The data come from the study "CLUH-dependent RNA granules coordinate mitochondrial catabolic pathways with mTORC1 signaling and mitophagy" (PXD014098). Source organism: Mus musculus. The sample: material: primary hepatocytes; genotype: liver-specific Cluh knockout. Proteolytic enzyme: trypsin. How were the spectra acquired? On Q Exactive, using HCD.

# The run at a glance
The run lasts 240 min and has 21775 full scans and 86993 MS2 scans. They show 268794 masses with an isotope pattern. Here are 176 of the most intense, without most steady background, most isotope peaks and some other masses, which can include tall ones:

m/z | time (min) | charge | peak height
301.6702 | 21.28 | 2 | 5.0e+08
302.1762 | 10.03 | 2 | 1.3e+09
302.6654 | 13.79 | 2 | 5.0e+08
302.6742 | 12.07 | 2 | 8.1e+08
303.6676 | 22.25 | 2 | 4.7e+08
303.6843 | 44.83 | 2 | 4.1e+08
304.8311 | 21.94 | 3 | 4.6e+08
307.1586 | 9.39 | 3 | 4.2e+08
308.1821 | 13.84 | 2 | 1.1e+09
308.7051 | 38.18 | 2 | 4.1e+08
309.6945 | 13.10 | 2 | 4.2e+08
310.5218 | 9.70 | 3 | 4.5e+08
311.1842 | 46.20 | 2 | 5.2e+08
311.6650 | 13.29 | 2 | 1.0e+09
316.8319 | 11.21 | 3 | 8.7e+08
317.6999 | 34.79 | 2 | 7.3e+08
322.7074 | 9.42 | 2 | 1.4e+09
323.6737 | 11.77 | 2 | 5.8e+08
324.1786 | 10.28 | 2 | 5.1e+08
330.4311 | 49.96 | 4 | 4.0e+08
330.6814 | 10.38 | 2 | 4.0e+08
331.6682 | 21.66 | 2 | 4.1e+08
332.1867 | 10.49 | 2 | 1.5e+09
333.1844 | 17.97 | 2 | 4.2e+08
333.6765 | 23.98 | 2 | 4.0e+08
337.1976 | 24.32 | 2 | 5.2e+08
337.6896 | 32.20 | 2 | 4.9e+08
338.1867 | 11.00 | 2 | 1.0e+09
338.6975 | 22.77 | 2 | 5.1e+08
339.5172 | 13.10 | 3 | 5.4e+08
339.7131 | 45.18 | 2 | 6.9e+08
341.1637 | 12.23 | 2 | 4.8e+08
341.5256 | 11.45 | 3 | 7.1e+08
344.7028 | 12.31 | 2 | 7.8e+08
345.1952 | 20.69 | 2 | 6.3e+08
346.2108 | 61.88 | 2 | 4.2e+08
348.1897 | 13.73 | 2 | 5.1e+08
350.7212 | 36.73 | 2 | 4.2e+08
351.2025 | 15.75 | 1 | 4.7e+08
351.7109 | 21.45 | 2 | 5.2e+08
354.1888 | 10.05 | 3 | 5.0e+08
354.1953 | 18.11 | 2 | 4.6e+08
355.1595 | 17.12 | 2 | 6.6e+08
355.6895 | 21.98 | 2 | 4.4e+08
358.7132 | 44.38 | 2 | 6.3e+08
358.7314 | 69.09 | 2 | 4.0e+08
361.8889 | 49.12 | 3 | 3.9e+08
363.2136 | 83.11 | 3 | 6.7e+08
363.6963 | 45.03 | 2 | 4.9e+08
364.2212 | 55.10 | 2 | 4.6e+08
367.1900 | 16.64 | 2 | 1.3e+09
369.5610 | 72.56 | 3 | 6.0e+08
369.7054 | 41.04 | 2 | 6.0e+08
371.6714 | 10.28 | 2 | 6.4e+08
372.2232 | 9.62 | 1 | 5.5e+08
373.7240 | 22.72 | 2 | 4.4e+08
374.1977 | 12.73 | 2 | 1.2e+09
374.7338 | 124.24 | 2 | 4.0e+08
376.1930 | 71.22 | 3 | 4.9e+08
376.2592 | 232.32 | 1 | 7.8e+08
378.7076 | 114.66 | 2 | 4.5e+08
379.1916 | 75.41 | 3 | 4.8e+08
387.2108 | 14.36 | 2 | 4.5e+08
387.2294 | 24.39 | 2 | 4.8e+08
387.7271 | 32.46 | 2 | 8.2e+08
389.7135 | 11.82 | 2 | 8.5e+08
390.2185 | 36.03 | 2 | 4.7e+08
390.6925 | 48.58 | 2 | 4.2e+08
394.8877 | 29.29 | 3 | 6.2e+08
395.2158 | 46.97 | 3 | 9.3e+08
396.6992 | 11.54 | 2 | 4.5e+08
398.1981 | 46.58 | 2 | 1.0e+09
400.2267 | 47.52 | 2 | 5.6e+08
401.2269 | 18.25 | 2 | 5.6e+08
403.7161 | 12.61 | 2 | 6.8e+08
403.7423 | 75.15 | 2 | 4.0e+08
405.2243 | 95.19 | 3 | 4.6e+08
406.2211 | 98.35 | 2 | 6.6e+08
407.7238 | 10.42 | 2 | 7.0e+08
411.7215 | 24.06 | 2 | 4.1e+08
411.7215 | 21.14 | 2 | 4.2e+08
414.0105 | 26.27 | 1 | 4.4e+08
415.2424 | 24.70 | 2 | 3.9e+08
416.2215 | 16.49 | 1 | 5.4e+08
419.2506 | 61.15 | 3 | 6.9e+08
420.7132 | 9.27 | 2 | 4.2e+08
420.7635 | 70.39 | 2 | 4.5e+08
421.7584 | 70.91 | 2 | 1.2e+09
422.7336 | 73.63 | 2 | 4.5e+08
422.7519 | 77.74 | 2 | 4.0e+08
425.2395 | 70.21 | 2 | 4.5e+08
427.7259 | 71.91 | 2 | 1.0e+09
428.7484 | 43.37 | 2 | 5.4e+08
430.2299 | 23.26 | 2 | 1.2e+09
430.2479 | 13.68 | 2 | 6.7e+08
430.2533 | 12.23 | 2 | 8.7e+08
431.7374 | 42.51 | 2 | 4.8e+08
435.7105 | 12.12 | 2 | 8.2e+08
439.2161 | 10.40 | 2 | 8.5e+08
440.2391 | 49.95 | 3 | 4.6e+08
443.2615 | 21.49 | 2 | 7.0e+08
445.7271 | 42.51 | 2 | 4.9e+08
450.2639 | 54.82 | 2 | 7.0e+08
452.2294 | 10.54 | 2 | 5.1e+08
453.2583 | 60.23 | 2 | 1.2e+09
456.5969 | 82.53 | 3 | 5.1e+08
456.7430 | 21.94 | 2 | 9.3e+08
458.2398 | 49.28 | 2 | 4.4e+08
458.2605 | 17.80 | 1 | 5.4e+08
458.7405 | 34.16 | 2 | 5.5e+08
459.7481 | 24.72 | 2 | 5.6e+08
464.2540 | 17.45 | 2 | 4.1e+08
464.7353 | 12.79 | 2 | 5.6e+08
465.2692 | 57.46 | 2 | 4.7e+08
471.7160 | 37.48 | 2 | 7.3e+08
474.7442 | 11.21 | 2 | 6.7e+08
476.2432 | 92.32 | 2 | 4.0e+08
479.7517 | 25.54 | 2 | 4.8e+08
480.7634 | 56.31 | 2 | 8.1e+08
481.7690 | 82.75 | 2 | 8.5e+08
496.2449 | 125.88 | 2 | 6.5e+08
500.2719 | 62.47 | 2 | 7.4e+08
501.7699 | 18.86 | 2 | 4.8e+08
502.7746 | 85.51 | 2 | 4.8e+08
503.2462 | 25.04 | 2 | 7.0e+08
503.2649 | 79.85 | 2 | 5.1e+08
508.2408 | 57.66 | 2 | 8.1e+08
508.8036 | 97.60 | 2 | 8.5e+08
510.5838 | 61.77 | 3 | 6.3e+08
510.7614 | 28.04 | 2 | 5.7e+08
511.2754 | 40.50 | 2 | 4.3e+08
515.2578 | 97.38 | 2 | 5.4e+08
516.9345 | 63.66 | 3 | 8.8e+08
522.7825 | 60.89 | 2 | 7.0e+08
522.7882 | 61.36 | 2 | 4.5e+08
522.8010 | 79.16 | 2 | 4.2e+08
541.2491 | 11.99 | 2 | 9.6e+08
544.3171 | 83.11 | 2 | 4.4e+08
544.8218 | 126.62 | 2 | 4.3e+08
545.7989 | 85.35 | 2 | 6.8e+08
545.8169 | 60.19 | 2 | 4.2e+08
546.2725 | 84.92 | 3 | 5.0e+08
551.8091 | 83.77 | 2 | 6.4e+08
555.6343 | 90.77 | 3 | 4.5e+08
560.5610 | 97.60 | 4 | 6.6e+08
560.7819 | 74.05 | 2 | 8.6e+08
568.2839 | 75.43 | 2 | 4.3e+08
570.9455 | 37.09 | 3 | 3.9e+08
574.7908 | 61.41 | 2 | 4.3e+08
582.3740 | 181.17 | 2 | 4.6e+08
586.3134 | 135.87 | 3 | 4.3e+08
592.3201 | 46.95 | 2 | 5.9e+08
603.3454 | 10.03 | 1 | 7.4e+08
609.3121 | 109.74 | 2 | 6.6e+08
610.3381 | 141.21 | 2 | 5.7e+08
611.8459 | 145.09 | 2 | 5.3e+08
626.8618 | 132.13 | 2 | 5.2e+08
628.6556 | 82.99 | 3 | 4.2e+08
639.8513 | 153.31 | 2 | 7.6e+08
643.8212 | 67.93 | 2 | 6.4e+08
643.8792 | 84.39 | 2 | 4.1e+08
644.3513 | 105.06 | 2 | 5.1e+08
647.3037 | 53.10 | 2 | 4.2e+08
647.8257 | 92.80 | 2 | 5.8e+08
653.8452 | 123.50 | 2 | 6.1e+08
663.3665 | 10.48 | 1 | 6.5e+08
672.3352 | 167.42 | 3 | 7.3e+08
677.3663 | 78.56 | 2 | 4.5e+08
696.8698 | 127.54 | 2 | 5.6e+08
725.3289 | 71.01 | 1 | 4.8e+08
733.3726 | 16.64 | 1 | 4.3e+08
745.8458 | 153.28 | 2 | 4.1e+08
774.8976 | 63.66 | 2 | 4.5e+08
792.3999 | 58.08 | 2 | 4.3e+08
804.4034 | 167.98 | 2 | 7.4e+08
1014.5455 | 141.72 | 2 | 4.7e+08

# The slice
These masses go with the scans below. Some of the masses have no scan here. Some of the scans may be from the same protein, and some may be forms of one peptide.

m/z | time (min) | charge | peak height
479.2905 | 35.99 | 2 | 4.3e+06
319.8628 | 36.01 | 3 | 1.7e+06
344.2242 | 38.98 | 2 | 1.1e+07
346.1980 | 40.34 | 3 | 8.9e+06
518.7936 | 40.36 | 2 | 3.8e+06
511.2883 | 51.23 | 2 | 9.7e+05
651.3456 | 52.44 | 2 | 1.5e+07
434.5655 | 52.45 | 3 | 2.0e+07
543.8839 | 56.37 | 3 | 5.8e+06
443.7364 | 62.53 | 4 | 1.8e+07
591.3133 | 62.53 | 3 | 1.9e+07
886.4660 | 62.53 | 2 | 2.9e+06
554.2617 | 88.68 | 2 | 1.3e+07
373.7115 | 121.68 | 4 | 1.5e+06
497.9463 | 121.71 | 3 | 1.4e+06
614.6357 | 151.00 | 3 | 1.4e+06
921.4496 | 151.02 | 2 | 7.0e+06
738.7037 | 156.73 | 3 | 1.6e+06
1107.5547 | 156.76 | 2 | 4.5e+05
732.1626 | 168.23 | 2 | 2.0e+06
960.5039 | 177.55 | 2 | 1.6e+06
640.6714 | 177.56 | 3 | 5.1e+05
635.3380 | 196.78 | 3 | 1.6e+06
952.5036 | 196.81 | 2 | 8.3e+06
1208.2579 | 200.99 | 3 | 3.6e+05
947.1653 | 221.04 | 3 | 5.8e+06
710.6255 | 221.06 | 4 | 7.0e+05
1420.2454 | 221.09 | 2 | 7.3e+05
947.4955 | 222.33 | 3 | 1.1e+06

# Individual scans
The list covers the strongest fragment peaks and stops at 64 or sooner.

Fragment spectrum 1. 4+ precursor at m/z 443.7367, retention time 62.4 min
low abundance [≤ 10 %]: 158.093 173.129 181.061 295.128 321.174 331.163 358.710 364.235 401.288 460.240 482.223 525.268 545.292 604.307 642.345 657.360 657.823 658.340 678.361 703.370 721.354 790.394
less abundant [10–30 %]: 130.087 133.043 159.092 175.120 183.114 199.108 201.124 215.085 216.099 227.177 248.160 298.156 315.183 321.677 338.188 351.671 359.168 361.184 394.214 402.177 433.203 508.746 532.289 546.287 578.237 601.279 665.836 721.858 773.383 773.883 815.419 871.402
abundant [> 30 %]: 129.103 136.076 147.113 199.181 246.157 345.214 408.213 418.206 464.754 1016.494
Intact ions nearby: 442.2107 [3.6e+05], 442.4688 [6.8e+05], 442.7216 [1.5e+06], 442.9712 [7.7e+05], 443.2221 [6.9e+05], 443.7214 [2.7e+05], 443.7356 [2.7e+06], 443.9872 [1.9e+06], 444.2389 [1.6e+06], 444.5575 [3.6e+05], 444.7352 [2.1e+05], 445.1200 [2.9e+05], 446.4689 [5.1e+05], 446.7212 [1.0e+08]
Candidates, best first: {"ILSQWKPEDSKDPTK": "99%"}
From: Kynurenine/alpha-aminoadipate aminotransferase, mitochondrial (Aadat, Q9WVM8)
Fragment annotation:
| m/z | ion |
|---|---|
| 129.103 | y1-H2O+ |
| 130.087 | y1-NH3+ |
| 147.113 | y1+ |
| 159.092 | imm. W |
| 199.181 | a2+ |
| 227.177 | b2+ |
| 248.160 | y2+ |
| 331.163 | int DSK |
| 338.188 | y6++ |
| 345.214 | y3+ |
| 402.177 | int SQW |
| 460.240 | y4+ |
| 508.746 | y9++ |
| 657.360 | y6-H2O+ |
| 658.340 | y6-NH3+ |
| 665.836 | y11++ |
| 721.354 | y12-NH3++ |
| 721.858 | y12-NH3++ isotope |
| 773.383 | y13++ |
| 773.883 | y13++ isotope |
| 790.394 | y7+ |
| 1016.494 | y9+ |

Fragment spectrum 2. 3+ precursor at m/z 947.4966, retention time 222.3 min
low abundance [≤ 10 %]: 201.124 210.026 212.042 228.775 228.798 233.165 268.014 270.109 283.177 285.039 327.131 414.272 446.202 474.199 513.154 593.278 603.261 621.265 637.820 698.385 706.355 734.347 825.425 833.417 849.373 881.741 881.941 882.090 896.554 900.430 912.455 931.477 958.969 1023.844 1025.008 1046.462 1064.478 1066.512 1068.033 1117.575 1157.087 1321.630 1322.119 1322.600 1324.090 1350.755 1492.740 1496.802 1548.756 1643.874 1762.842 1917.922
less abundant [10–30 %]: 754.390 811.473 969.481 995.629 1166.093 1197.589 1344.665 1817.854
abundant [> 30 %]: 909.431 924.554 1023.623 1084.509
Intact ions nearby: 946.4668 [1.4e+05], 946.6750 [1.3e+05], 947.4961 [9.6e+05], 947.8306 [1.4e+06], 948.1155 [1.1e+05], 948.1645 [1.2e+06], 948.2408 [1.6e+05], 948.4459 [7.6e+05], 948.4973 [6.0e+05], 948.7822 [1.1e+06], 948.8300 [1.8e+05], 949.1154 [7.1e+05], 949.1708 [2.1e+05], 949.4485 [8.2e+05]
Candidates, best first: {"AIEREVLLVPGN[Deamidated]GFFIDGSAPTSFFR": "85%"}
From: Kynurenine/alpha-aminoadipate aminotransferase, mitochondrial (Aadat, Q9WVM8)
Fragment annotation:
| m/z | ion |
|---|---|
| 270.109 | int PGN[Deamidated] |
| 327.131 | int PGN[Deamidated]G |
| 474.199 | int PGN[Deamidated]GF |
| 621.265 | int PGN[Deamidated]GFF |
| 698.385 | b6+ |
| 754.390 | y6+ |
| 811.473 | b7+ |
| 825.425 | y7+ |
| 896.554 | a8+ |
| 900.430 | y17-H2O++ |
| 909.431 | y17++ |
| 912.455 | y8+ |
| 924.554 | b8+ |
| 958.969 | y18++ |
| 969.481 | y9+ |
| 995.629 | a9+ |
| 1023.623 | b9+ |
| 1066.512 | y10-H2O+ |
| 1084.509 | y10+ |
| 1197.589 | y11+ |
| 1344.665 | y12+ |
| 1496.802 | b14+ |
| 1548.756 | y14+ |
| 1643.874 | b15+ |
| 1817.854 | y17+ |

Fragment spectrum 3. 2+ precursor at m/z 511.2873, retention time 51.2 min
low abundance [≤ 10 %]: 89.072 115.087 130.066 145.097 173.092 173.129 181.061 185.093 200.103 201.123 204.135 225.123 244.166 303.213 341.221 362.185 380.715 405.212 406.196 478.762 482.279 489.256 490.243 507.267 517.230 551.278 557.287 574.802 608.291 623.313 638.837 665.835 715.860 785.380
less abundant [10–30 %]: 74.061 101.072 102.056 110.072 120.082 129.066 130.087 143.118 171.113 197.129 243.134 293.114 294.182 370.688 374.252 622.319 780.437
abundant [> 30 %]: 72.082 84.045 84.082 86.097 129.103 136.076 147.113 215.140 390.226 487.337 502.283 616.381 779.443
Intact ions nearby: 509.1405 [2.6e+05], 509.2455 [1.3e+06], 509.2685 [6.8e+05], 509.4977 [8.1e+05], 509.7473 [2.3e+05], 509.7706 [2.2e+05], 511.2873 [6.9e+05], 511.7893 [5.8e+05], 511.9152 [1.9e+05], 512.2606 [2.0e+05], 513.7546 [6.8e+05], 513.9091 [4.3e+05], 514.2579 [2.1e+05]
Candidates, best first: {"EIYELARK": "99%"}
From: Kynurenine/alpha-aminoadipate aminotransferase, mitochondrial (Aadat, Q9WVM8)
Fragment annotation:
| m/z | ion |
|---|---|
| 84.045 | imm. E-H2O |
| 84.082 | imm. K-NH3 |
| 86.097 | imm. L/I |
| 102.056 | a1+ |
| 129.103 | y1-H2O+ |
| 130.087 | y1-NH3+ |
| 136.076 | imm. Y |
| 147.113 | y1+ |
| 215.140 | a2+ |
| 225.123 | b2-H2O+ |
| 243.134 | b2+ |
| 293.114 | int YE |
| 303.213 | y2+ |
| 374.252 | y3+ |
| 390.226 | y6++ |
| 406.196 | b3+ |
| 487.337 | y4+ |
| 502.283 | p-H2O++ |
| 517.230 | b4-H2O+ |
| 616.381 | y5+ |
| 779.443 | y6+ |

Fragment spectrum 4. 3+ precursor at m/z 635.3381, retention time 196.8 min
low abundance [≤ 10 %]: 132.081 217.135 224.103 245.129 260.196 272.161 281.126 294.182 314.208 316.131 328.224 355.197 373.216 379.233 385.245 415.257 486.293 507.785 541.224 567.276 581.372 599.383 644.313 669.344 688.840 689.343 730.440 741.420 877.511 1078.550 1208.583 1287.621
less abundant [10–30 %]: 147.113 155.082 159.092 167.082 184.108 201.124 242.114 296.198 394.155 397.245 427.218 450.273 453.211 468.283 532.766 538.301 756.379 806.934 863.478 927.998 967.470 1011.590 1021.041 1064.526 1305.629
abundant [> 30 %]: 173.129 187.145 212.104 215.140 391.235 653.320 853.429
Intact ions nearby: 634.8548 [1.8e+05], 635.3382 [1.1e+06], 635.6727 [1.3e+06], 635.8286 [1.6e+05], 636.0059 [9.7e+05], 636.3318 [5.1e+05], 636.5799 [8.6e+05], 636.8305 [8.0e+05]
Candidates, best first: {"TLISLAPGSPNPSMFPFK": "99%"}
From: Kynurenine/alpha-aminoadipate aminotransferase, mitochondrial (Aadat, Q9WVM8)
Fragment annotation:
| m/z | ion |
|---|---|
| 147.113 | y1+ |
| 155.082 | int PG |
| 173.129 | int IS-CO |
| 184.108 | int PN-CO |
| 187.145 | a2+ |
| 201.124 | int IS |
| 212.104 | int PN |
| 215.140 | b2+ |
| 217.135 | int FP-CO |
| 224.103 | int PGS-H2O |
| 242.114 | int PGS |
| 245.129 | int FP |
| 272.161 | int SLA |
| 294.182 | y2+ |
| 296.198 | int LIS-H2O |
| 314.208 | int LIS |
| 316.131 | int PSM |
| 328.224 | b3+ |
| 385.245 | int ISLA |
| 391.235 | y3+ |
| 397.245 | b4-H2O+ |
| 415.257 | b4+ |
| 427.218 | y7++ |
| 453.211 | int PGSPN |
| 532.766 | y9++ |
| 538.301 | y4+ |
| 567.276 | y10-H2O++ |
| 581.372 | b6-H2O+ |
| 599.383 | b6+ |
| 644.313 | y12-H2O++ |
| 653.320 | y12++ |
| 669.344 | y5+ |
| 688.840 | y13++ |
| 689.343 | y13++ isotope |
| 756.379 | y6+ |
| 853.429 | y7+ |
| 967.470 | y8+ |
| 1064.526 | y9+ |
| 1208.583 | y11+ |
| 1287.621 | y12-H2O+ |
| 1305.629 | y12+ |

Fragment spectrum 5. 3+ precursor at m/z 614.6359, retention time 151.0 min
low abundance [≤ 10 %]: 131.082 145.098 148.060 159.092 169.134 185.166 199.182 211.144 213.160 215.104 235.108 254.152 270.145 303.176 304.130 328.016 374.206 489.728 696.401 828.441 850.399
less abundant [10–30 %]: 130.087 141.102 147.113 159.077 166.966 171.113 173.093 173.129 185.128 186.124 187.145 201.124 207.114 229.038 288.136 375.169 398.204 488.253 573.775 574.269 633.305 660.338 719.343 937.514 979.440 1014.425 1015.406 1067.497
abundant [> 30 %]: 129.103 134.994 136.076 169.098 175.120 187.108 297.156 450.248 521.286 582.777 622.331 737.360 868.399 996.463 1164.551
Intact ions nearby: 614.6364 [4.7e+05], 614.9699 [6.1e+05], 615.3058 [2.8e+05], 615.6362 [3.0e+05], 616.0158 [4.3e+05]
Candidates, best first: {"ASFSLATPAQMDTAFQR": "99%"}
From: Kynurenine/alpha-aminoadipate aminotransferase, mitochondrial (Aadat, Q9WVM8)
Fragment annotation:
| m/z | ion |
|---|---|
| 131.082 | a2+ |
| 141.102 | int PA-CO |
| 145.098 | int AT-CO |
| 159.077 | b2+ |
| 169.098 | int PA |
| 173.093 | int AT |
| 173.129 | int SL-CO |
| 175.120 | y1+ |
| 185.128 | int LA |
| 201.124 | int SL |
| 207.114 | int SF-CO |
| 235.108 | int SF |
| 270.145 | int ATP |
| 288.136 | b3-H2O+ |
| 297.156 | int PAQ |
| 303.176 | y2+ |
| 375.169 | b4-H2O+ |
| 398.204 | int TPAQ |
| 450.248 | y3+ |
| 488.253 | b5-H2O+ |
| 489.728 | y8-H2O++ |
| 521.286 | y4+ |
| 573.775 | y10-H2O++ |
| 574.269 | y10-NH3++ |
| 582.777 | y10++ |
| 622.331 | y5+ |
| 633.305 | y11++ |
| 660.338 | b7-H2O+ |
| 719.343 | y6-H2O+ |
| 737.360 | y6+ |
| 828.441 | b9-H2O+ |
| 850.399 | y7-H2O+ |
| 868.399 | y7+ |
| 979.440 | y8-NH3+ |
| 996.463 | y8+ |
| 1067.497 | y9+ |
| 1164.551 | y10+ |

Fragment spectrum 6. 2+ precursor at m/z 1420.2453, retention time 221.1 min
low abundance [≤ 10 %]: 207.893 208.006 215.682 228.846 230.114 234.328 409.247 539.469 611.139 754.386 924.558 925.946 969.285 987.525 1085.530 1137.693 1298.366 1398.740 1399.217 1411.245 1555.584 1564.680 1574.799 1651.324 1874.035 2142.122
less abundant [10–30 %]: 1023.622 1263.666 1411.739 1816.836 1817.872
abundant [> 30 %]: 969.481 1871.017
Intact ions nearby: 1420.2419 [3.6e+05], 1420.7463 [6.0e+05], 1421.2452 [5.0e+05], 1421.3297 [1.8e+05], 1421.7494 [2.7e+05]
Against scan 2, the neutral mass is about 0.99 Da lighter. Recurring here: scan 2's b8+, b9+, y6+ and y9+. Moved by the same mass: that scan's y17+ to 1816.836.
Candidates, best first: {"AIEREVLLVPGNGFFIDGSAPTSFFR": "60%"}
From: Kynurenine/alpha-aminoadipate aminotransferase, mitochondrial (Aadat, Q9WVM8), if the peptide is right
Fragment annotation:
| m/z | ion |
|---|---|
| 754.386 | y6+ |
| 924.558 | b8+ |
| 969.481 | y9+ |
| 1023.622 | b9+ |
| 1263.666 | y23++ |
| 1411.245 | p-H2O++ |
| 1411.739 | p-NH3++ |
| 1816.836 | y17+ |
| 1871.017 | b17+ |
| 2142.122 | y20+ |

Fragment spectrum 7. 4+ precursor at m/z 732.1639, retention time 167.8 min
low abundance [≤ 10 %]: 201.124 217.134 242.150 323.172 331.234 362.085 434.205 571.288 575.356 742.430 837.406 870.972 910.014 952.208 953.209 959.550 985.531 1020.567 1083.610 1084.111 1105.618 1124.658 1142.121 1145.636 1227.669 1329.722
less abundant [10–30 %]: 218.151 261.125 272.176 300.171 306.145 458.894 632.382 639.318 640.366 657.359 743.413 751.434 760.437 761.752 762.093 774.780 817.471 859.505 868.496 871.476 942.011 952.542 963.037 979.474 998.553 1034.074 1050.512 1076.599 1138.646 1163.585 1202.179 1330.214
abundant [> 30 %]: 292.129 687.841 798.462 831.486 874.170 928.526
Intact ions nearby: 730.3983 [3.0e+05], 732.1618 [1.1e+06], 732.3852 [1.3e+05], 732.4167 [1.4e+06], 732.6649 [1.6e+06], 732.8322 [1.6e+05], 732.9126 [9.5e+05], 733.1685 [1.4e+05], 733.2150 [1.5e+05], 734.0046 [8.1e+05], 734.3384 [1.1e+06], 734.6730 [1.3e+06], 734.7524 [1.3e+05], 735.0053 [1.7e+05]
Candidates, best first: unidentified

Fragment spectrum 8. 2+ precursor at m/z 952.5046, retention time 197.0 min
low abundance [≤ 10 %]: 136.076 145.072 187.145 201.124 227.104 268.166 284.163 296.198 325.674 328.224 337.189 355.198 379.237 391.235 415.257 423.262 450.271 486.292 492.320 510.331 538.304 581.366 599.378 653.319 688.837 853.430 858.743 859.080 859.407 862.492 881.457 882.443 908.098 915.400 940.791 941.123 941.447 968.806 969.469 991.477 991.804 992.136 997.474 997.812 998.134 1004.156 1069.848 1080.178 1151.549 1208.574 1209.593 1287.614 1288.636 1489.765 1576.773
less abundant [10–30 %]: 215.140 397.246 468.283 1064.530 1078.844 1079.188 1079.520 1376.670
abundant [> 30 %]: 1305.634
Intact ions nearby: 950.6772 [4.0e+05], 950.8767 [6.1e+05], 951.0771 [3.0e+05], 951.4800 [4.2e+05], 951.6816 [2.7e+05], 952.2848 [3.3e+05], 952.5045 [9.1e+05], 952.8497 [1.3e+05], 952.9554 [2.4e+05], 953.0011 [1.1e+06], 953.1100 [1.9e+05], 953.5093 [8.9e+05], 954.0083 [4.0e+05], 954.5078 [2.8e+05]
The same neutral mass as scan 4, at another charge and at about the same time. Recurring here: scan 4's y3+, y4+, y7+, y9+, y11+, y12+, y12++ and y13++.
Candidates, best first: {"TLISLAPGSPNPSMFPFK": "99%"}
From: Kynurenine/alpha-aminoadipate aminotransferase, mitochondrial (Aadat, Q9WVM8)
Fragment annotation:
| m/z | ion |
|---|---|
| 187.145 | a2+ |
| 201.124 | int IS |
| 215.140 | b2+ |
| 328.224 | b3+ |
| 391.235 | y3+ |
| 397.246 | b4-H2O+ |
| 415.257 | b4+ |
| 510.331 | b5-H2O+ |
| 538.304 | y4+ |
| 581.366 | b6-H2O+ |
| 599.378 | b6+ |
| 653.319 | y12++ |
| 688.837 | y13++ |
| 853.430 | y7+ |
| 1064.530 | y9+ |
| 1151.549 | y10+ |
| 1208.574 | y11+ |
| 1287.614 | y12-H2O+ |
| 1305.634 | y12+ |
| 1376.670 | y13+ |
| 1489.765 | y14+ |
| 1576.773 | y15+ |

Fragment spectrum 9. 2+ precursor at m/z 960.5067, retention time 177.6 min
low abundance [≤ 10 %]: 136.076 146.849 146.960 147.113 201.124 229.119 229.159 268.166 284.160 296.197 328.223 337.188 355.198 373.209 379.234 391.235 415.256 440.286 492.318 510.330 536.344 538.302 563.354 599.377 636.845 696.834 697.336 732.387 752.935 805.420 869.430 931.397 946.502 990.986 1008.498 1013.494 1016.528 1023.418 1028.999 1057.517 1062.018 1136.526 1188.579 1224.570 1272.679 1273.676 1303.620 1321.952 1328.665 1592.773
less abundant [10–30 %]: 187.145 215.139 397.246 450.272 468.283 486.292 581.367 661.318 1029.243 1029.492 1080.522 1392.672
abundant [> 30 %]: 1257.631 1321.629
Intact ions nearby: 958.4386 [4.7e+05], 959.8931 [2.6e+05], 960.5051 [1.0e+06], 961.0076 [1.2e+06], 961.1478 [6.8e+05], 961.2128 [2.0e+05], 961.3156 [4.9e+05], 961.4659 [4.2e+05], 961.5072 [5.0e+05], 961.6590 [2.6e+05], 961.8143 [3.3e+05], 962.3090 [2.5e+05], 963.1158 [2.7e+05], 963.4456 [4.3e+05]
Compared with scan 8, the neutral mass is about 16.00 Da heavier. Shared peaks include scan 8's b2+, b3+, b4+, b6+, y3+ and y4+. Shifted by that mass, divided by the ion's charge: scan 8's y7+ to 869.430, y9+ to 1080.522, y11+ to 1224.570, y12+ to 1321.629, y12++ to 661.318.
Candidates, best first: {"TLISLAPGSPNPSM[Oxidation]FPFK": "90%"}
From: Kynurenine/alpha-aminoadipate aminotransferase, mitochondrial (Aadat, Q9WVM8)
Fragment annotation:
| m/z | ion |
|---|---|
| 147.113 | y1+ |
| 187.145 | a2+ |
| 201.124 | int IS |
| 215.139 | b2+ |
| 328.223 | b3+ |
| 391.235 | y3+ |
| 397.246 | b4-H2O+ |
| 415.256 | b4+ |
| 510.330 | b5-H2O+ |
| 538.302 | y4+ |
| 581.367 | b6-H2O+ |
| 599.377 | b6+ |
| 661.318 | y12++ |
| 696.834 | y13++ |
| 697.336 | y13++ isotope |
| 805.420 | y7-CH4SO+ |
| 869.430 | y7+ |
| 1080.522 | y9+ |
| 1224.570 | y11+ |
| 1257.631 | y12-CH4SO+ |
| 1303.620 | y12-H2O+ |
| 1321.629 | y12+ |
| 1328.665 | y13-CH4SO+ |
| 1392.672 | y13+ |
| 1592.773 | y15+ |

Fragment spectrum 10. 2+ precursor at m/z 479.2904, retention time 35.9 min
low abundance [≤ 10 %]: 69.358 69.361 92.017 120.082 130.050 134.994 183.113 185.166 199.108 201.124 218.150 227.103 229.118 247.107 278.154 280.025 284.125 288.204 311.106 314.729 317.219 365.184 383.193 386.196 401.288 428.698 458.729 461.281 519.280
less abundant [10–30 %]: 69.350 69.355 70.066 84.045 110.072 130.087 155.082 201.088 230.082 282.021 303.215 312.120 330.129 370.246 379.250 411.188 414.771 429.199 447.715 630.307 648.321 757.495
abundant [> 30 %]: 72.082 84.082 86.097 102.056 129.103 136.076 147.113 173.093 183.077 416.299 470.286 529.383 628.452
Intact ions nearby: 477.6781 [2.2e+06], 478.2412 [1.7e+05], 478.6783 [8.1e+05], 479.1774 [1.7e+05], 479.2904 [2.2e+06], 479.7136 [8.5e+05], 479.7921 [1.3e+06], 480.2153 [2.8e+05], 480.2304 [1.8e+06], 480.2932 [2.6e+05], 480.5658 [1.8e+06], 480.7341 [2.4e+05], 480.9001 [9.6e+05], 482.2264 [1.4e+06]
Candidates, best first: {"EAEVIIRK": "99%"}
From: Organic cation/carnitine transporter 2 (Slc22a5, Q9Z0E8) (or a close relative)
Fragment annotation:
| m/z | ion |
|---|---|
| 72.082 | imm. V |
| 84.045 | imm. E-H2O |
| 84.082 | imm. K-NH3 |
| 86.097 | imm. L/I |
| 102.056 | a1+ |
| 129.103 | y1-H2O+ |
| 130.087 | y1-NH3+ |
| 147.113 | y1+ |
| 173.093 | a2+ |
| 183.077 | b2-H2O+ |
| 201.088 | b2+ |
| 201.124 | int EV-CO |
| 229.118 | int EV |
| 303.215 | y2+ |
| 312.120 | b3-H2O+ |
| 314.729 | y5++ |
| 330.129 | b3+ |
| 370.246 | y6-H2O++ |
| 379.250 | y6++ |
| 411.188 | b4-H2O+ |
| 414.771 | y7++ |
| 416.299 | y3+ |
| 429.199 | b4+ |
| 470.286 | p-H2O++ |
| 529.383 | y4+ |
| 628.452 | y5+ |
| 757.495 | y6+ |

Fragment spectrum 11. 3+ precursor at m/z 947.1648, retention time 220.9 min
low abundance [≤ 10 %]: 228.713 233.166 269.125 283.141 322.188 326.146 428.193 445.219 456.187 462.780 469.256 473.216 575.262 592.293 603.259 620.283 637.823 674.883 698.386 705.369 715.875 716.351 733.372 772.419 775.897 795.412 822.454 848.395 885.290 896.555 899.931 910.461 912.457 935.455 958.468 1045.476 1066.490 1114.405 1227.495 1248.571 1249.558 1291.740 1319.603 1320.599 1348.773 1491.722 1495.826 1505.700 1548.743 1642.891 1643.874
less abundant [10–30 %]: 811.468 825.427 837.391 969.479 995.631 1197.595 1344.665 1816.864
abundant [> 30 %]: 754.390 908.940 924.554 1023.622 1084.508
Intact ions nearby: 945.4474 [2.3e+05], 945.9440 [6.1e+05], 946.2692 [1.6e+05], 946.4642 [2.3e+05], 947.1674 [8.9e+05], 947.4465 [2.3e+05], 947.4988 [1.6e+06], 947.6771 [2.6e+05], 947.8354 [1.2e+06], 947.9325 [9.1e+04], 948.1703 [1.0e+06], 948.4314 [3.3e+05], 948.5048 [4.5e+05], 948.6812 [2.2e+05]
Compared with scan 2, this peptide measures about 1.00 Da lighter. The peaks in common include scan 2's y6+, y7+, y8+, y9+, y10+, y11+, y12+ and y14+. Shifted by that mass, divided by the ion's charge: scan 2's b14+ to 1495.826, b15+ to 1642.891, y17+ to 1816.864, y17++ to 908.940, y18++ to 958.468.
Candidates, best first: {"AIEREVLLVPGNGFFIDGSAPTSFFR": "99%"}
From: Kynurenine/alpha-aminoadipate aminotransferase, mitochondrial (Aadat, Q9WVM8)
Fragment annotation:
| m/z | ion |
|---|---|
| 269.125 | int PGN |
| 322.188 | y2+ |
| 326.146 | int PGNG |
| 462.780 | b8++ |
| 469.256 | y3+ |
| 473.216 | int PGNGF |
| 620.283 | int PGNGFF |
| 674.883 | b13++ |
| 698.386 | b6+ |
| 754.390 | y6+ |
| 811.468 | b7+ |
| 825.427 | y7+ |
| 896.555 | a8+ |
| 899.931 | y17-H2O++ |
| 908.940 | y17++ |
| 912.457 | y8+ |
| 924.554 | b8+ |
| 958.468 | y18++ |
| 969.479 | y9+ |
| 995.631 | a9+ |
| 1023.622 | b9+ |
| 1066.490 | y10-H2O+ |
| 1084.508 | y10+ |
| 1197.595 | y11+ |
| 1291.740 | b12+ |
| 1344.665 | y12+ |
| 1348.773 | b13+ |
| 1491.722 | y13+ |
| 1495.826 | b14+ |
| 1548.743 | y14+ |
| 1642.891 | b15+ |
| 1816.864 | y17+ |

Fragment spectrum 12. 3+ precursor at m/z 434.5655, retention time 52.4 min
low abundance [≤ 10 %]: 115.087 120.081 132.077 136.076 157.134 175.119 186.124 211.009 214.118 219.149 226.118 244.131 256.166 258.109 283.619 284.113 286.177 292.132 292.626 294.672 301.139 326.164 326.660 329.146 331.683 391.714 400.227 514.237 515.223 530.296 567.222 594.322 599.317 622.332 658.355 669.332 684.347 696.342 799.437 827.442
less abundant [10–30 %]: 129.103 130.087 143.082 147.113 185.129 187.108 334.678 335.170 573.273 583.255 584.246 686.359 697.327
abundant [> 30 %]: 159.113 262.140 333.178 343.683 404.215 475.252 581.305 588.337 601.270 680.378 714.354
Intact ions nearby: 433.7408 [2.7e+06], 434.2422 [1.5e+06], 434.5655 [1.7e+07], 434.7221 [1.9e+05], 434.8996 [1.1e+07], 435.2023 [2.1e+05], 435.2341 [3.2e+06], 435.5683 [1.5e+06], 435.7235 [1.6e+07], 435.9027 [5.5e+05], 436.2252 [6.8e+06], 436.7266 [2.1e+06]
Candidates, best first: {"NQRDSILAAADK": "99%"}
From: Kynurenine/alpha-aminoadipate aminotransferase, mitochondrial (Aadat, Q9WVM8)
Fragment annotation:
| m/z | ion |
|---|---|
| 115.087 | int AA-CO |
| 129.103 | y1-H2O+ |
| 130.087 | y1-NH3+ |
| 143.082 | int AA |
| 147.113 | y1+ |
| 157.134 | int LA-CO |
| 185.129 | int LA |
| 214.118 | int AAA |
| 244.131 | y2-H2O+ |
| 256.166 | int LAA |
| 258.109 | int AAD |
| 262.140 | y2+ |
| 292.132 | b5-H2O++ |
| 292.626 | b5-NH3++ |
| 294.672 | y6++ |
| 301.139 | b5++ |
| 329.146 | int AAAD |
| 333.178 | y3+ |
| 404.215 | y4+ |
| 475.252 | y5+ |
| 514.237 | b4+ |
| 530.296 | y10++ |
| 573.273 | a5+ |
| 583.255 | b5-H2O+ |
| 584.246 | b5-NH3+ |
| 588.337 | y6+ |
| 594.322 | y11++ |
| 601.270 | b5+ |
| 686.359 | a6+ |
| 696.342 | b6-H2O+ |
| 697.327 | b6-NH3+ |
| 714.354 | b6+ |
| 827.442 | b7+ |

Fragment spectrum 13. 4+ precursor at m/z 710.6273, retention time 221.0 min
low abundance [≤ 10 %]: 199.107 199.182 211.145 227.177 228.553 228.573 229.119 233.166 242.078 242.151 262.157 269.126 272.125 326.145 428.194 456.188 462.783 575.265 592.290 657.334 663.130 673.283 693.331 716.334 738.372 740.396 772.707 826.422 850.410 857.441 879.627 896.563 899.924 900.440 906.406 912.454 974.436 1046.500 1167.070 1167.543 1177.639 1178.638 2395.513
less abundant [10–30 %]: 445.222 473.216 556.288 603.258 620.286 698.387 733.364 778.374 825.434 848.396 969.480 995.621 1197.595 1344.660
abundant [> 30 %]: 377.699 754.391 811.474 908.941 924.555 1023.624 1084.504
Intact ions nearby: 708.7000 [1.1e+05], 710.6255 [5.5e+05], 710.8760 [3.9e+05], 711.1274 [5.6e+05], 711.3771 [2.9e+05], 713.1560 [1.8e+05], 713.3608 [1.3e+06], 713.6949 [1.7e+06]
Same neutral mass as scan 11, in a different charge state and at about the same time. The peaks in common include that scan's y6+, y7+, y8+, y9+, y10+, y11+, y12+ and y17++.
Candidates, best first: {"AIEREVLLVPGNGFFIDGSAPTSFFR": "99%"}
From: Kynurenine/alpha-aminoadipate aminotransferase, mitochondrial (Aadat, Q9WVM8)
Fragment annotation:
| m/z | ion |
|---|---|
| 199.107 | int PT |
| 199.182 | int LL-CO |
| 227.177 | int LL |
| 229.119 | int EV |
| 269.126 | int PGN |
| 326.145 | int PGNG |
| 377.699 | y6++ |
| 462.783 | b8++ |
| 473.216 | int PGNGF |
| 556.288 | y4+ |
| 620.286 | int PGNGFF |
| 657.334 | y5+ |
| 698.387 | b6+ |
| 754.391 | y6+ |
| 811.474 | b7+ |
| 825.434 | y7+ |
| 896.563 | a8+ |
| 899.924 | y17-H2O++ |
| 908.941 | y17++ |
| 912.454 | y8+ |
| 924.555 | b8+ |
| 969.480 | y9+ |
| 1023.624 | b9+ |
| 1084.504 | y10+ |
| 1197.595 | y11+ |
| 1344.660 | y12+ |

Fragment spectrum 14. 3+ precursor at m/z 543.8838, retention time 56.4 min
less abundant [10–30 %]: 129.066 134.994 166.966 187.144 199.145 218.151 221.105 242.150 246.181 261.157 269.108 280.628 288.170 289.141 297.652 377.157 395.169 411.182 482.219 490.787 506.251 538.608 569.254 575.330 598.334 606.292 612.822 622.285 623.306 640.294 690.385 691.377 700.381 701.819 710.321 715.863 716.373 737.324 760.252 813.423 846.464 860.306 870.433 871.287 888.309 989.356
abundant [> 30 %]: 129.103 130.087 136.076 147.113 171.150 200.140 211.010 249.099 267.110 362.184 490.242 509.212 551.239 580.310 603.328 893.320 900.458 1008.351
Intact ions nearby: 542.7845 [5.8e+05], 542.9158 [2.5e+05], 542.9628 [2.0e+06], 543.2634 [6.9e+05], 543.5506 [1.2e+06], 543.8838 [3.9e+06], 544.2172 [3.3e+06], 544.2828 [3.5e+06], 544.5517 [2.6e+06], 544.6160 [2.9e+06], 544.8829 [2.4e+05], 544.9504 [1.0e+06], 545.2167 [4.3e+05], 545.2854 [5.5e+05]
Candidates, best first: unknown

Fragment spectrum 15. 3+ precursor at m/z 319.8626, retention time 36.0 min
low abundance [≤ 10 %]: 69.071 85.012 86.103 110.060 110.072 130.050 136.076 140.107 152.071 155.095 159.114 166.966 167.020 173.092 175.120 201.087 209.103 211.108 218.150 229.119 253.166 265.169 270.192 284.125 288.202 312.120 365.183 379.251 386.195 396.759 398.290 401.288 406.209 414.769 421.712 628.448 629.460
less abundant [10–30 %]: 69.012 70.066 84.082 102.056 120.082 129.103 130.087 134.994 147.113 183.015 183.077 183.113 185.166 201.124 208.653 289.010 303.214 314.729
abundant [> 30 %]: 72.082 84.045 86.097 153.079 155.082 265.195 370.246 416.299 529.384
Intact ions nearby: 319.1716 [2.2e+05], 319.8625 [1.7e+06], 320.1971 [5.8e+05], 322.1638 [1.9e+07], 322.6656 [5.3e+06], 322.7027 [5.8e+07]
The same neutral mass as scan 10, in a different charge state and at about the same time. Shared peaks include that scan's y1+, y2+, y3+, y4+, y5+, y5++, y6++ and y7++.
Candidates, best first: {"EAEVIIRK": "99%"}
From: Organic cation/carnitine transporter 2 (Slc22a5, Q9Z0E8) (or a close relative)
Fragment annotation:
| m/z | ion |
|---|---|
| 72.082 | imm. V |
| 84.045 | imm. E-H2O |
| 84.082 | imm. K-NH3 |
| 86.097 | imm. L/I |
| 102.056 | a1+ |
| 129.103 | y1-H2O+ |
| 130.087 | y1-NH3+ |
| 147.113 | y1+ |
| 173.092 | a2+ |
| 183.077 | b2-H2O+ |
| 201.087 | b2+ |
| 201.124 | int EV-CO |
| 208.653 | y3++ |
| 211.108 | int EV-H2O |
| 229.119 | int EV |
| 265.195 | y4++ |
| 270.192 | int IR |
| 303.214 | y2+ |
| 312.120 | b3-H2O+ |
| 314.729 | y5++ |
| 370.246 | y6-H2O++ |
| 379.251 | y6++ |
| 398.290 | y3-H2O+ |
| 414.769 | y7++ |
| 416.299 | y3+ |
| 529.384 | y4+ |
| 628.448 | y5+ |

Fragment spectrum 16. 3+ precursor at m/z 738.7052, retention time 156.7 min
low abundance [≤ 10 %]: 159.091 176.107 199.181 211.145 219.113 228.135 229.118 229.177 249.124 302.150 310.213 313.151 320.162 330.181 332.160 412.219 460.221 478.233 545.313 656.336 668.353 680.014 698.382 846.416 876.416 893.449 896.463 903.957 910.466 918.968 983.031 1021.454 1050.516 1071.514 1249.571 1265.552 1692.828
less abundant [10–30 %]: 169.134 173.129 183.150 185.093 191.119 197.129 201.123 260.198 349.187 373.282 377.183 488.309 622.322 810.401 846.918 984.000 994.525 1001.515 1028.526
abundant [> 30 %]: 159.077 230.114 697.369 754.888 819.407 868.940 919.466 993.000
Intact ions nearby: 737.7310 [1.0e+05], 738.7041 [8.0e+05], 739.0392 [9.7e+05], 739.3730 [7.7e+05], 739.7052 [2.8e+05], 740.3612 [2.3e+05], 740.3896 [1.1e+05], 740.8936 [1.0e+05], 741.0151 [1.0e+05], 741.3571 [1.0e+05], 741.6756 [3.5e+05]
Candidates, best first: {"SAAFTVEN[Deamidated]GSTIRFEDDLIK": "98%"}
From: Kynurenine/alpha-aminoadipate aminotransferase, mitochondrial (Aadat, Q9WVM8)
Fragment annotation:
| m/z | ion |
|---|---|
| 159.077 | b2+ |
| 173.129 | int TV-CO |
| 191.119 | int AF-CO |
| 201.123 | int TV |
| 219.113 | int AF |
| 229.118 | int VE |
| 230.114 | b3+ |
| 249.124 | int FT |
| 260.198 | y2+ |
| 302.150 | int AFT-H2O |
| 320.162 | int AFT |
| 349.187 | a4+ |
| 373.282 | y3+ |
| 377.183 | b4+ |
| 460.221 | b5-H2O+ |
| 478.233 | b5+ |
| 488.309 | y4+ |
| 697.369 | y12++ |
| 754.888 | y13++ |
| 810.401 | y14-H2O++ |
| 819.407 | y14++ |
| 868.940 | y15++ |
| 910.466 | y16-H2O++ |
| 919.466 | y16++ |
| 984.000 | y17-H2O++ |
| 993.000 | y17++ |
| 1028.526 | y18++ |

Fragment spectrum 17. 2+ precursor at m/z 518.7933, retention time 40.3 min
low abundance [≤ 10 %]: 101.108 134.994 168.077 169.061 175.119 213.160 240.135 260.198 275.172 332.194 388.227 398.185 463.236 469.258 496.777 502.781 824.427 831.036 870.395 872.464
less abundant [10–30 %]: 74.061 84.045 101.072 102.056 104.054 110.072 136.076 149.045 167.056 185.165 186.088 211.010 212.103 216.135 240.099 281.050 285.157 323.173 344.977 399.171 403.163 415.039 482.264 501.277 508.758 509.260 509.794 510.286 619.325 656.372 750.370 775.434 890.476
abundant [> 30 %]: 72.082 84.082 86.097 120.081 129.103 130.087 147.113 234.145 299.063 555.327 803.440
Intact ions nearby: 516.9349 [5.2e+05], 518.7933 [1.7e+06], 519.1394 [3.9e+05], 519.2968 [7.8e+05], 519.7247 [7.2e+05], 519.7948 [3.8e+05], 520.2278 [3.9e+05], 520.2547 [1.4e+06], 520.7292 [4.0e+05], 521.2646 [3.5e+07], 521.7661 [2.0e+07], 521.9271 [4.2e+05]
Candidates, best first: {"VIRADTFSK": "90%"}
From: Kynurenine/alpha-aminoadipate aminotransferase, mitochondrial (Aadat, Q9WVM8)
Fragment annotation:
| m/z | ion |
|---|---|
| 72.082 | imm. V |
| 74.061 | imm. T |
| 84.082 | imm. K-NH3 |
| 86.097 | imm. L/I |
| 101.108 | imm. K |
| 120.081 | imm. F |
| 129.103 | y1-H2O+ |
| 130.087 | y1-NH3+ |
| 147.113 | y1+ |
| 185.165 | a2+ |
| 213.160 | b2+ |
| 216.135 | y2-H2O+ |
| 234.145 | y2+ |
| 469.258 | y8++ |
| 482.264 | y4+ |
| 509.794 | p-H2O++ |
| 510.286 | p-NH3++ |
| 555.327 | b5+ |
| 656.372 | b6+ |
| 803.440 | b7+ |
| 824.427 | y7+ |
| 872.464 | b8-H2O+ |
| 890.476 | b8+ |

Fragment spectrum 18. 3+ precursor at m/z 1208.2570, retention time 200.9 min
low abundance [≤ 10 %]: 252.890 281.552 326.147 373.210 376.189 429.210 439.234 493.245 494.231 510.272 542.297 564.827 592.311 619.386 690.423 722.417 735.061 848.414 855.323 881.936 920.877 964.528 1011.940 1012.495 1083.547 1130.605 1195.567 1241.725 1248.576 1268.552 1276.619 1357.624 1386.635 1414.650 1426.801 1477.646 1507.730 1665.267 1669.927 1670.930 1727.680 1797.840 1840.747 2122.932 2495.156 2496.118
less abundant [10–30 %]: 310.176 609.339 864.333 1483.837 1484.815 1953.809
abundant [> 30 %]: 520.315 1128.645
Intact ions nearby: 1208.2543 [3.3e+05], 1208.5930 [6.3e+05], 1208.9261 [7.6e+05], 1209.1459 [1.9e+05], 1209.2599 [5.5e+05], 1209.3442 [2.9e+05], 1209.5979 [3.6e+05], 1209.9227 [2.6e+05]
Candidates, best first: unknown

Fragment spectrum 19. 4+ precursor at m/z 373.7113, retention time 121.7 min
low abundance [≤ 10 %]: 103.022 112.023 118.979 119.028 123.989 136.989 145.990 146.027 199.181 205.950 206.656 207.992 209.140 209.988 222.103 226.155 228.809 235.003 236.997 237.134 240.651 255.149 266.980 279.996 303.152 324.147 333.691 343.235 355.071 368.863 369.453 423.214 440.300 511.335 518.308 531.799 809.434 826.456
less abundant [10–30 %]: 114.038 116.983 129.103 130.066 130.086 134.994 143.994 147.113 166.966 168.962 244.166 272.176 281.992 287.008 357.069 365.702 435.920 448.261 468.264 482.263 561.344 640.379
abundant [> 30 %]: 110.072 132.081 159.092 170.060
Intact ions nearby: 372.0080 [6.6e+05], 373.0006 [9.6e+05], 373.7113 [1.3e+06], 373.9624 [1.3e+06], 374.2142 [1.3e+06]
Candidates, best first: {"WLRGLAEWHVPK": "99%"}
From: Kynurenine/alpha-aminoadipate aminotransferase, mitochondrial (Aadat, Q9WVM8)
Fragment annotation:
| m/z | ion |
|---|---|
| 110.072 | imm. H |
| 129.103 | y1-H2O+ |
| 130.086 | y1-NH3+ |
| 147.113 | y1+ |
| 159.092 | imm. W |
| 226.155 | y2-H2O+ |
| 240.651 | y4++ |
| 244.166 | y2+ |
| 272.176 | a2+ |
| 333.691 | y5++ |
| 343.235 | y3+ |
| 369.453 | p-NH3++++ |
| 423.214 | int WHV |
| 435.920 | y11+++ |
| 440.300 | int LRGL |
| 809.434 | b7-NH3+ |
| 826.456 | b7+ |

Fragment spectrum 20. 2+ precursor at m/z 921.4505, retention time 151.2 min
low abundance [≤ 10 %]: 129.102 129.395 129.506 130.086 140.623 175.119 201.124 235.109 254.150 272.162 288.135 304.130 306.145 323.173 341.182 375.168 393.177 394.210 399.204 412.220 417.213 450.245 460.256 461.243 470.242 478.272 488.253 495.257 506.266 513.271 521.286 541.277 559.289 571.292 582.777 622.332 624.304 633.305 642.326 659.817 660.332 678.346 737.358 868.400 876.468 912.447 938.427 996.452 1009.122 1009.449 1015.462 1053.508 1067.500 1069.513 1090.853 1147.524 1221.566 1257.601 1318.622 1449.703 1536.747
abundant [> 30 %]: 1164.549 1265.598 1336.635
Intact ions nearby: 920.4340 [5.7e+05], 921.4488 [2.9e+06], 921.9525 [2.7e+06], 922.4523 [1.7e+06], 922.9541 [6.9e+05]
The same neutral mass as scan 5, at another charge and at about the same time. Shared peaks include that scan's y5+, y6+, y7+, y8+, y9+, y10+, y10++ and y11++.
Candidates, best first: {"ASFSLATPAQMDTAFQR": "99%"}
From: Kynurenine/alpha-aminoadipate aminotransferase, mitochondrial (Aadat, Q9WVM8)
Fragment annotation:
| m/z | ion |
|---|---|
| 175.119 | y1+ |
| 201.124 | int SL |
| 235.109 | int SF |
| 254.150 | int SLA-H2O |
| 272.162 | int SLA |
| 288.135 | b3-H2O+ |
| 306.145 | b3+ |
| 341.182 | int ATPA |
| 375.168 | b4-H2O+ |
| 393.177 | b4+ |
| 450.245 | y3+ |
| 488.253 | b5-H2O+ |
| 506.266 | b5+ |
| 521.286 | y4+ |
| 559.289 | b6-H2O+ |
| 582.777 | y10++ |
| 622.332 | y5+ |
| 633.305 | y11++ |
| 659.817 | y12-H2O++ |
| 660.332 | b7-H2O+ |
| 678.346 | b7+ |
| 737.358 | y6+ |
| 868.400 | y7+ |
| 912.447 | p-H2O++ |
| 996.452 | y8+ |
| 1067.500 | y9+ |
| 1147.524 | y10-NH3+ |
| 1164.549 | y10+ |
| 1265.598 | y11+ |
| 1318.622 | y12-H2O+ |
| 1336.635 | y12+ |
| 1449.703 | y13+ |
| 1536.747 | y14+ |

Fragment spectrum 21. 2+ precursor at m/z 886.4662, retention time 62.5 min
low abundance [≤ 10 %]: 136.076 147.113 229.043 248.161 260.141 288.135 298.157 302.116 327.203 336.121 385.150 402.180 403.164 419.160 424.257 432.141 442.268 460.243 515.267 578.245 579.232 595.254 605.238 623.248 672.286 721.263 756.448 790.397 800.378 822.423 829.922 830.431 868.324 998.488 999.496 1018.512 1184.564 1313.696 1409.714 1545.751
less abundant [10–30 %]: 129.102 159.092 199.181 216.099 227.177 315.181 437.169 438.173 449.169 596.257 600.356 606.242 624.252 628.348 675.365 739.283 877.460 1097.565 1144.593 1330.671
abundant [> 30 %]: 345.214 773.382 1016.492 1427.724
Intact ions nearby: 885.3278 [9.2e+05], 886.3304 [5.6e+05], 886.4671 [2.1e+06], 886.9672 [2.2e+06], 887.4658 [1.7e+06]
Same neutral mass as scan 1, at another charge and at about the same time. Shared peaks include scan 1's b2+, y1+, y2+, y3+, y4+, y7+, y9+ and y13++.
Candidates, best first: {"ILSQWKPEDSKDPTK": "99%"}
From: Kynurenine/alpha-aminoadipate aminotransferase, mitochondrial (Aadat, Q9WVM8)
Fragment annotation:
| m/z | ion |
|---|---|
| 129.102 | y1-H2O+ |
| 147.113 | y1+ |
| 159.092 | imm. W |
| 199.181 | a2+ |
| 216.099 | int SQ |
| 227.177 | b2+ |
| 248.161 | y2+ |
| 315.181 | int WK |
| 327.203 | y3-H2O+ |
| 345.214 | y3+ |
| 402.180 | int SQW |
| 424.257 | b4-H2O+ |
| 442.268 | b4+ |
| 460.243 | y4+ |
| 600.356 | a5+ |
| 628.348 | b5+ |
| 672.286 | int PEDSKD |
| 675.365 | y6+ |
| 756.448 | b6+ |
| 773.382 | y13++ |
| 790.397 | y7+ |
| 829.922 | y14++ |
| 830.431 | y14++ isotope |
| 877.460 | p-H2O++ |
| 998.488 | y9-H2O+ |
| 999.496 | y9-H2O+ isotope |
| 1016.492 | y9+ |
| 1097.565 | b9+ |
| 1144.593 | y10+ |
| 1330.671 | y11+ |
| 1409.714 | b12-H2O+ |
| 1427.724 | b12+ |
| 1545.751 | y13+ |

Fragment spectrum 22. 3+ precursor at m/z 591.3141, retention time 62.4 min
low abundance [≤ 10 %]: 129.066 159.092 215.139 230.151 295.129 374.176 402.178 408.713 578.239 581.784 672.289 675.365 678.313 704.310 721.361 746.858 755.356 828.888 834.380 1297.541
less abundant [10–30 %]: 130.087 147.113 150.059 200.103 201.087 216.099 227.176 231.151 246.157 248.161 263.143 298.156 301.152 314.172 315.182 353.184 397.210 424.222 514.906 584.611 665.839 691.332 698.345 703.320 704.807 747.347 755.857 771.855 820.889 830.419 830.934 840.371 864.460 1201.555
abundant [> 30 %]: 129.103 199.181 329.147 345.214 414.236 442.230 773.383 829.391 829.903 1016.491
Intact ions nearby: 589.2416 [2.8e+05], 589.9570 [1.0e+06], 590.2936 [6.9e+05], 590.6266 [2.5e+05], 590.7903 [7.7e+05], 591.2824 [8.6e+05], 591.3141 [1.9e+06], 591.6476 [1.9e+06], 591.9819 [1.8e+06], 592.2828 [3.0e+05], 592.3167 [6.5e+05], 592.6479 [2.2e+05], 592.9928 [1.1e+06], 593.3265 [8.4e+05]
Same neutral mass as scan 21, in a different charge state and at about the same time. The peaks in common include scan 21's b2+, y1+, y2+, y3+, y6+, y9+ and y13++.
Candidates, best first: {"ILSQWKPEDSKDPTK": "99%"}
From: Kynurenine/alpha-aminoadipate aminotransferase, mitochondrial (Aadat, Q9WVM8)
Fragment annotation:
| m/z | ion |
|---|---|
| 129.103 | y1-H2O+ |
| 130.087 | y1-NH3+ |
| 147.113 | y1+ |
| 159.092 | imm. W |
| 199.181 | a2+ |
| 227.176 | b2+ |
| 230.151 | y2-H2O+ |
| 248.161 | y2+ |
| 345.214 | y3+ |
| 402.178 | int SQW |
| 442.230 | y4-H2O+ |
| 665.839 | y11++ |
| 672.289 | int PEDSKD |
| 675.365 | y6+ |
| 773.383 | y13++ |
| 1016.491 | y9+ |

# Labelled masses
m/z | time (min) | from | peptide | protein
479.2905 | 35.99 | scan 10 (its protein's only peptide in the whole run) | EAEVIIRK | Slc22a5 (or a close relative) (rests on one peptide)
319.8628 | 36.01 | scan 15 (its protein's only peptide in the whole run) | EAEVIIRK | Slc22a5 (or a close relative) (rests on one peptide)
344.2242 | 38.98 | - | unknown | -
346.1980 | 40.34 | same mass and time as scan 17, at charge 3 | VIRADTFSK | Aadat
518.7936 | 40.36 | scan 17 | VIRADTFSK | Aadat
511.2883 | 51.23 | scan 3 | EIYELARK | Aadat
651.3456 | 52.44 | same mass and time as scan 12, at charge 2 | NQRDSILAAADK | Aadat
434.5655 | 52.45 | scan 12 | NQRDSILAAADK | Aadat
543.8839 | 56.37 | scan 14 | unknown | -
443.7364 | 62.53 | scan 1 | ILSQWKPEDSKDPTK | Aadat
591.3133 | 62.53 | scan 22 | ILSQWKPEDSKDPTK | Aadat
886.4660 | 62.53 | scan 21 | ILSQWKPEDSKDPTK | Aadat
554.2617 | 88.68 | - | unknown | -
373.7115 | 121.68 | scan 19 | WLRGLAEWHVPK | Aadat
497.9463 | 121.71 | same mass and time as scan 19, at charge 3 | WLRGLAEWHVPK | Aadat
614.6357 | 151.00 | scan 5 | ASFSLATPAQMDTAFQR | Aadat
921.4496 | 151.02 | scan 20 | ASFSLATPAQMDTAFQR | Aadat
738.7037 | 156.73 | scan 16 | SAAFTVEN[Deamidated]GSTIRFEDDLIK | Aadat
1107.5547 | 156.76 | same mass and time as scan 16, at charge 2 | SAAFTVEN[Deamidated]GSTIRFEDDLIK | Aadat
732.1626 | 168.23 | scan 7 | unknown | -
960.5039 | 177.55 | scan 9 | TLISLAPGSPNPSM[Oxidation]FPFK | Aadat
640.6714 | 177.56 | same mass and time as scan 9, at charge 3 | TLISLAPGSPNPSM[Oxidation]FPFK | Aadat
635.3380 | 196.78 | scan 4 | TLISLAPGSPNPSMFPFK | Aadat
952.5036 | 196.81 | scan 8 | TLISLAPGSPNPSMFPFK | Aadat
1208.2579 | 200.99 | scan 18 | unknown | -
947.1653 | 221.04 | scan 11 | AIEREVLLVPGNGFFIDGSAPTSFFR | Aadat
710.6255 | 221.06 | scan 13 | AIEREVLLVPGNGFFIDGSAPTSFFR | Aadat
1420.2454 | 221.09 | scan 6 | AIEREVLLVPGNGFFIDGSAPTSFFR (uncertain) | Aadat, if the peptide is right
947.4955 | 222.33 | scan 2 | AIEREVLLVPGN[Deamidated]GFFIDGSAPTSFFR | Aadat

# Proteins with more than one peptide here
- Scans 1, 2, 3, 4, 5, 8, 9, 11, 12, 13, 16, 17, 19, 20, 21 and 22: 9 peptides of Kynurenine/alpha-aminoadipate aminotransferase, mitochondrial (Aadat, Q9WVM8). These scans cover residues 32-69, 174-188, 215-222, 255-263, 328-351 and 374-416 of its 425 residues. Scan 6 may belong here too.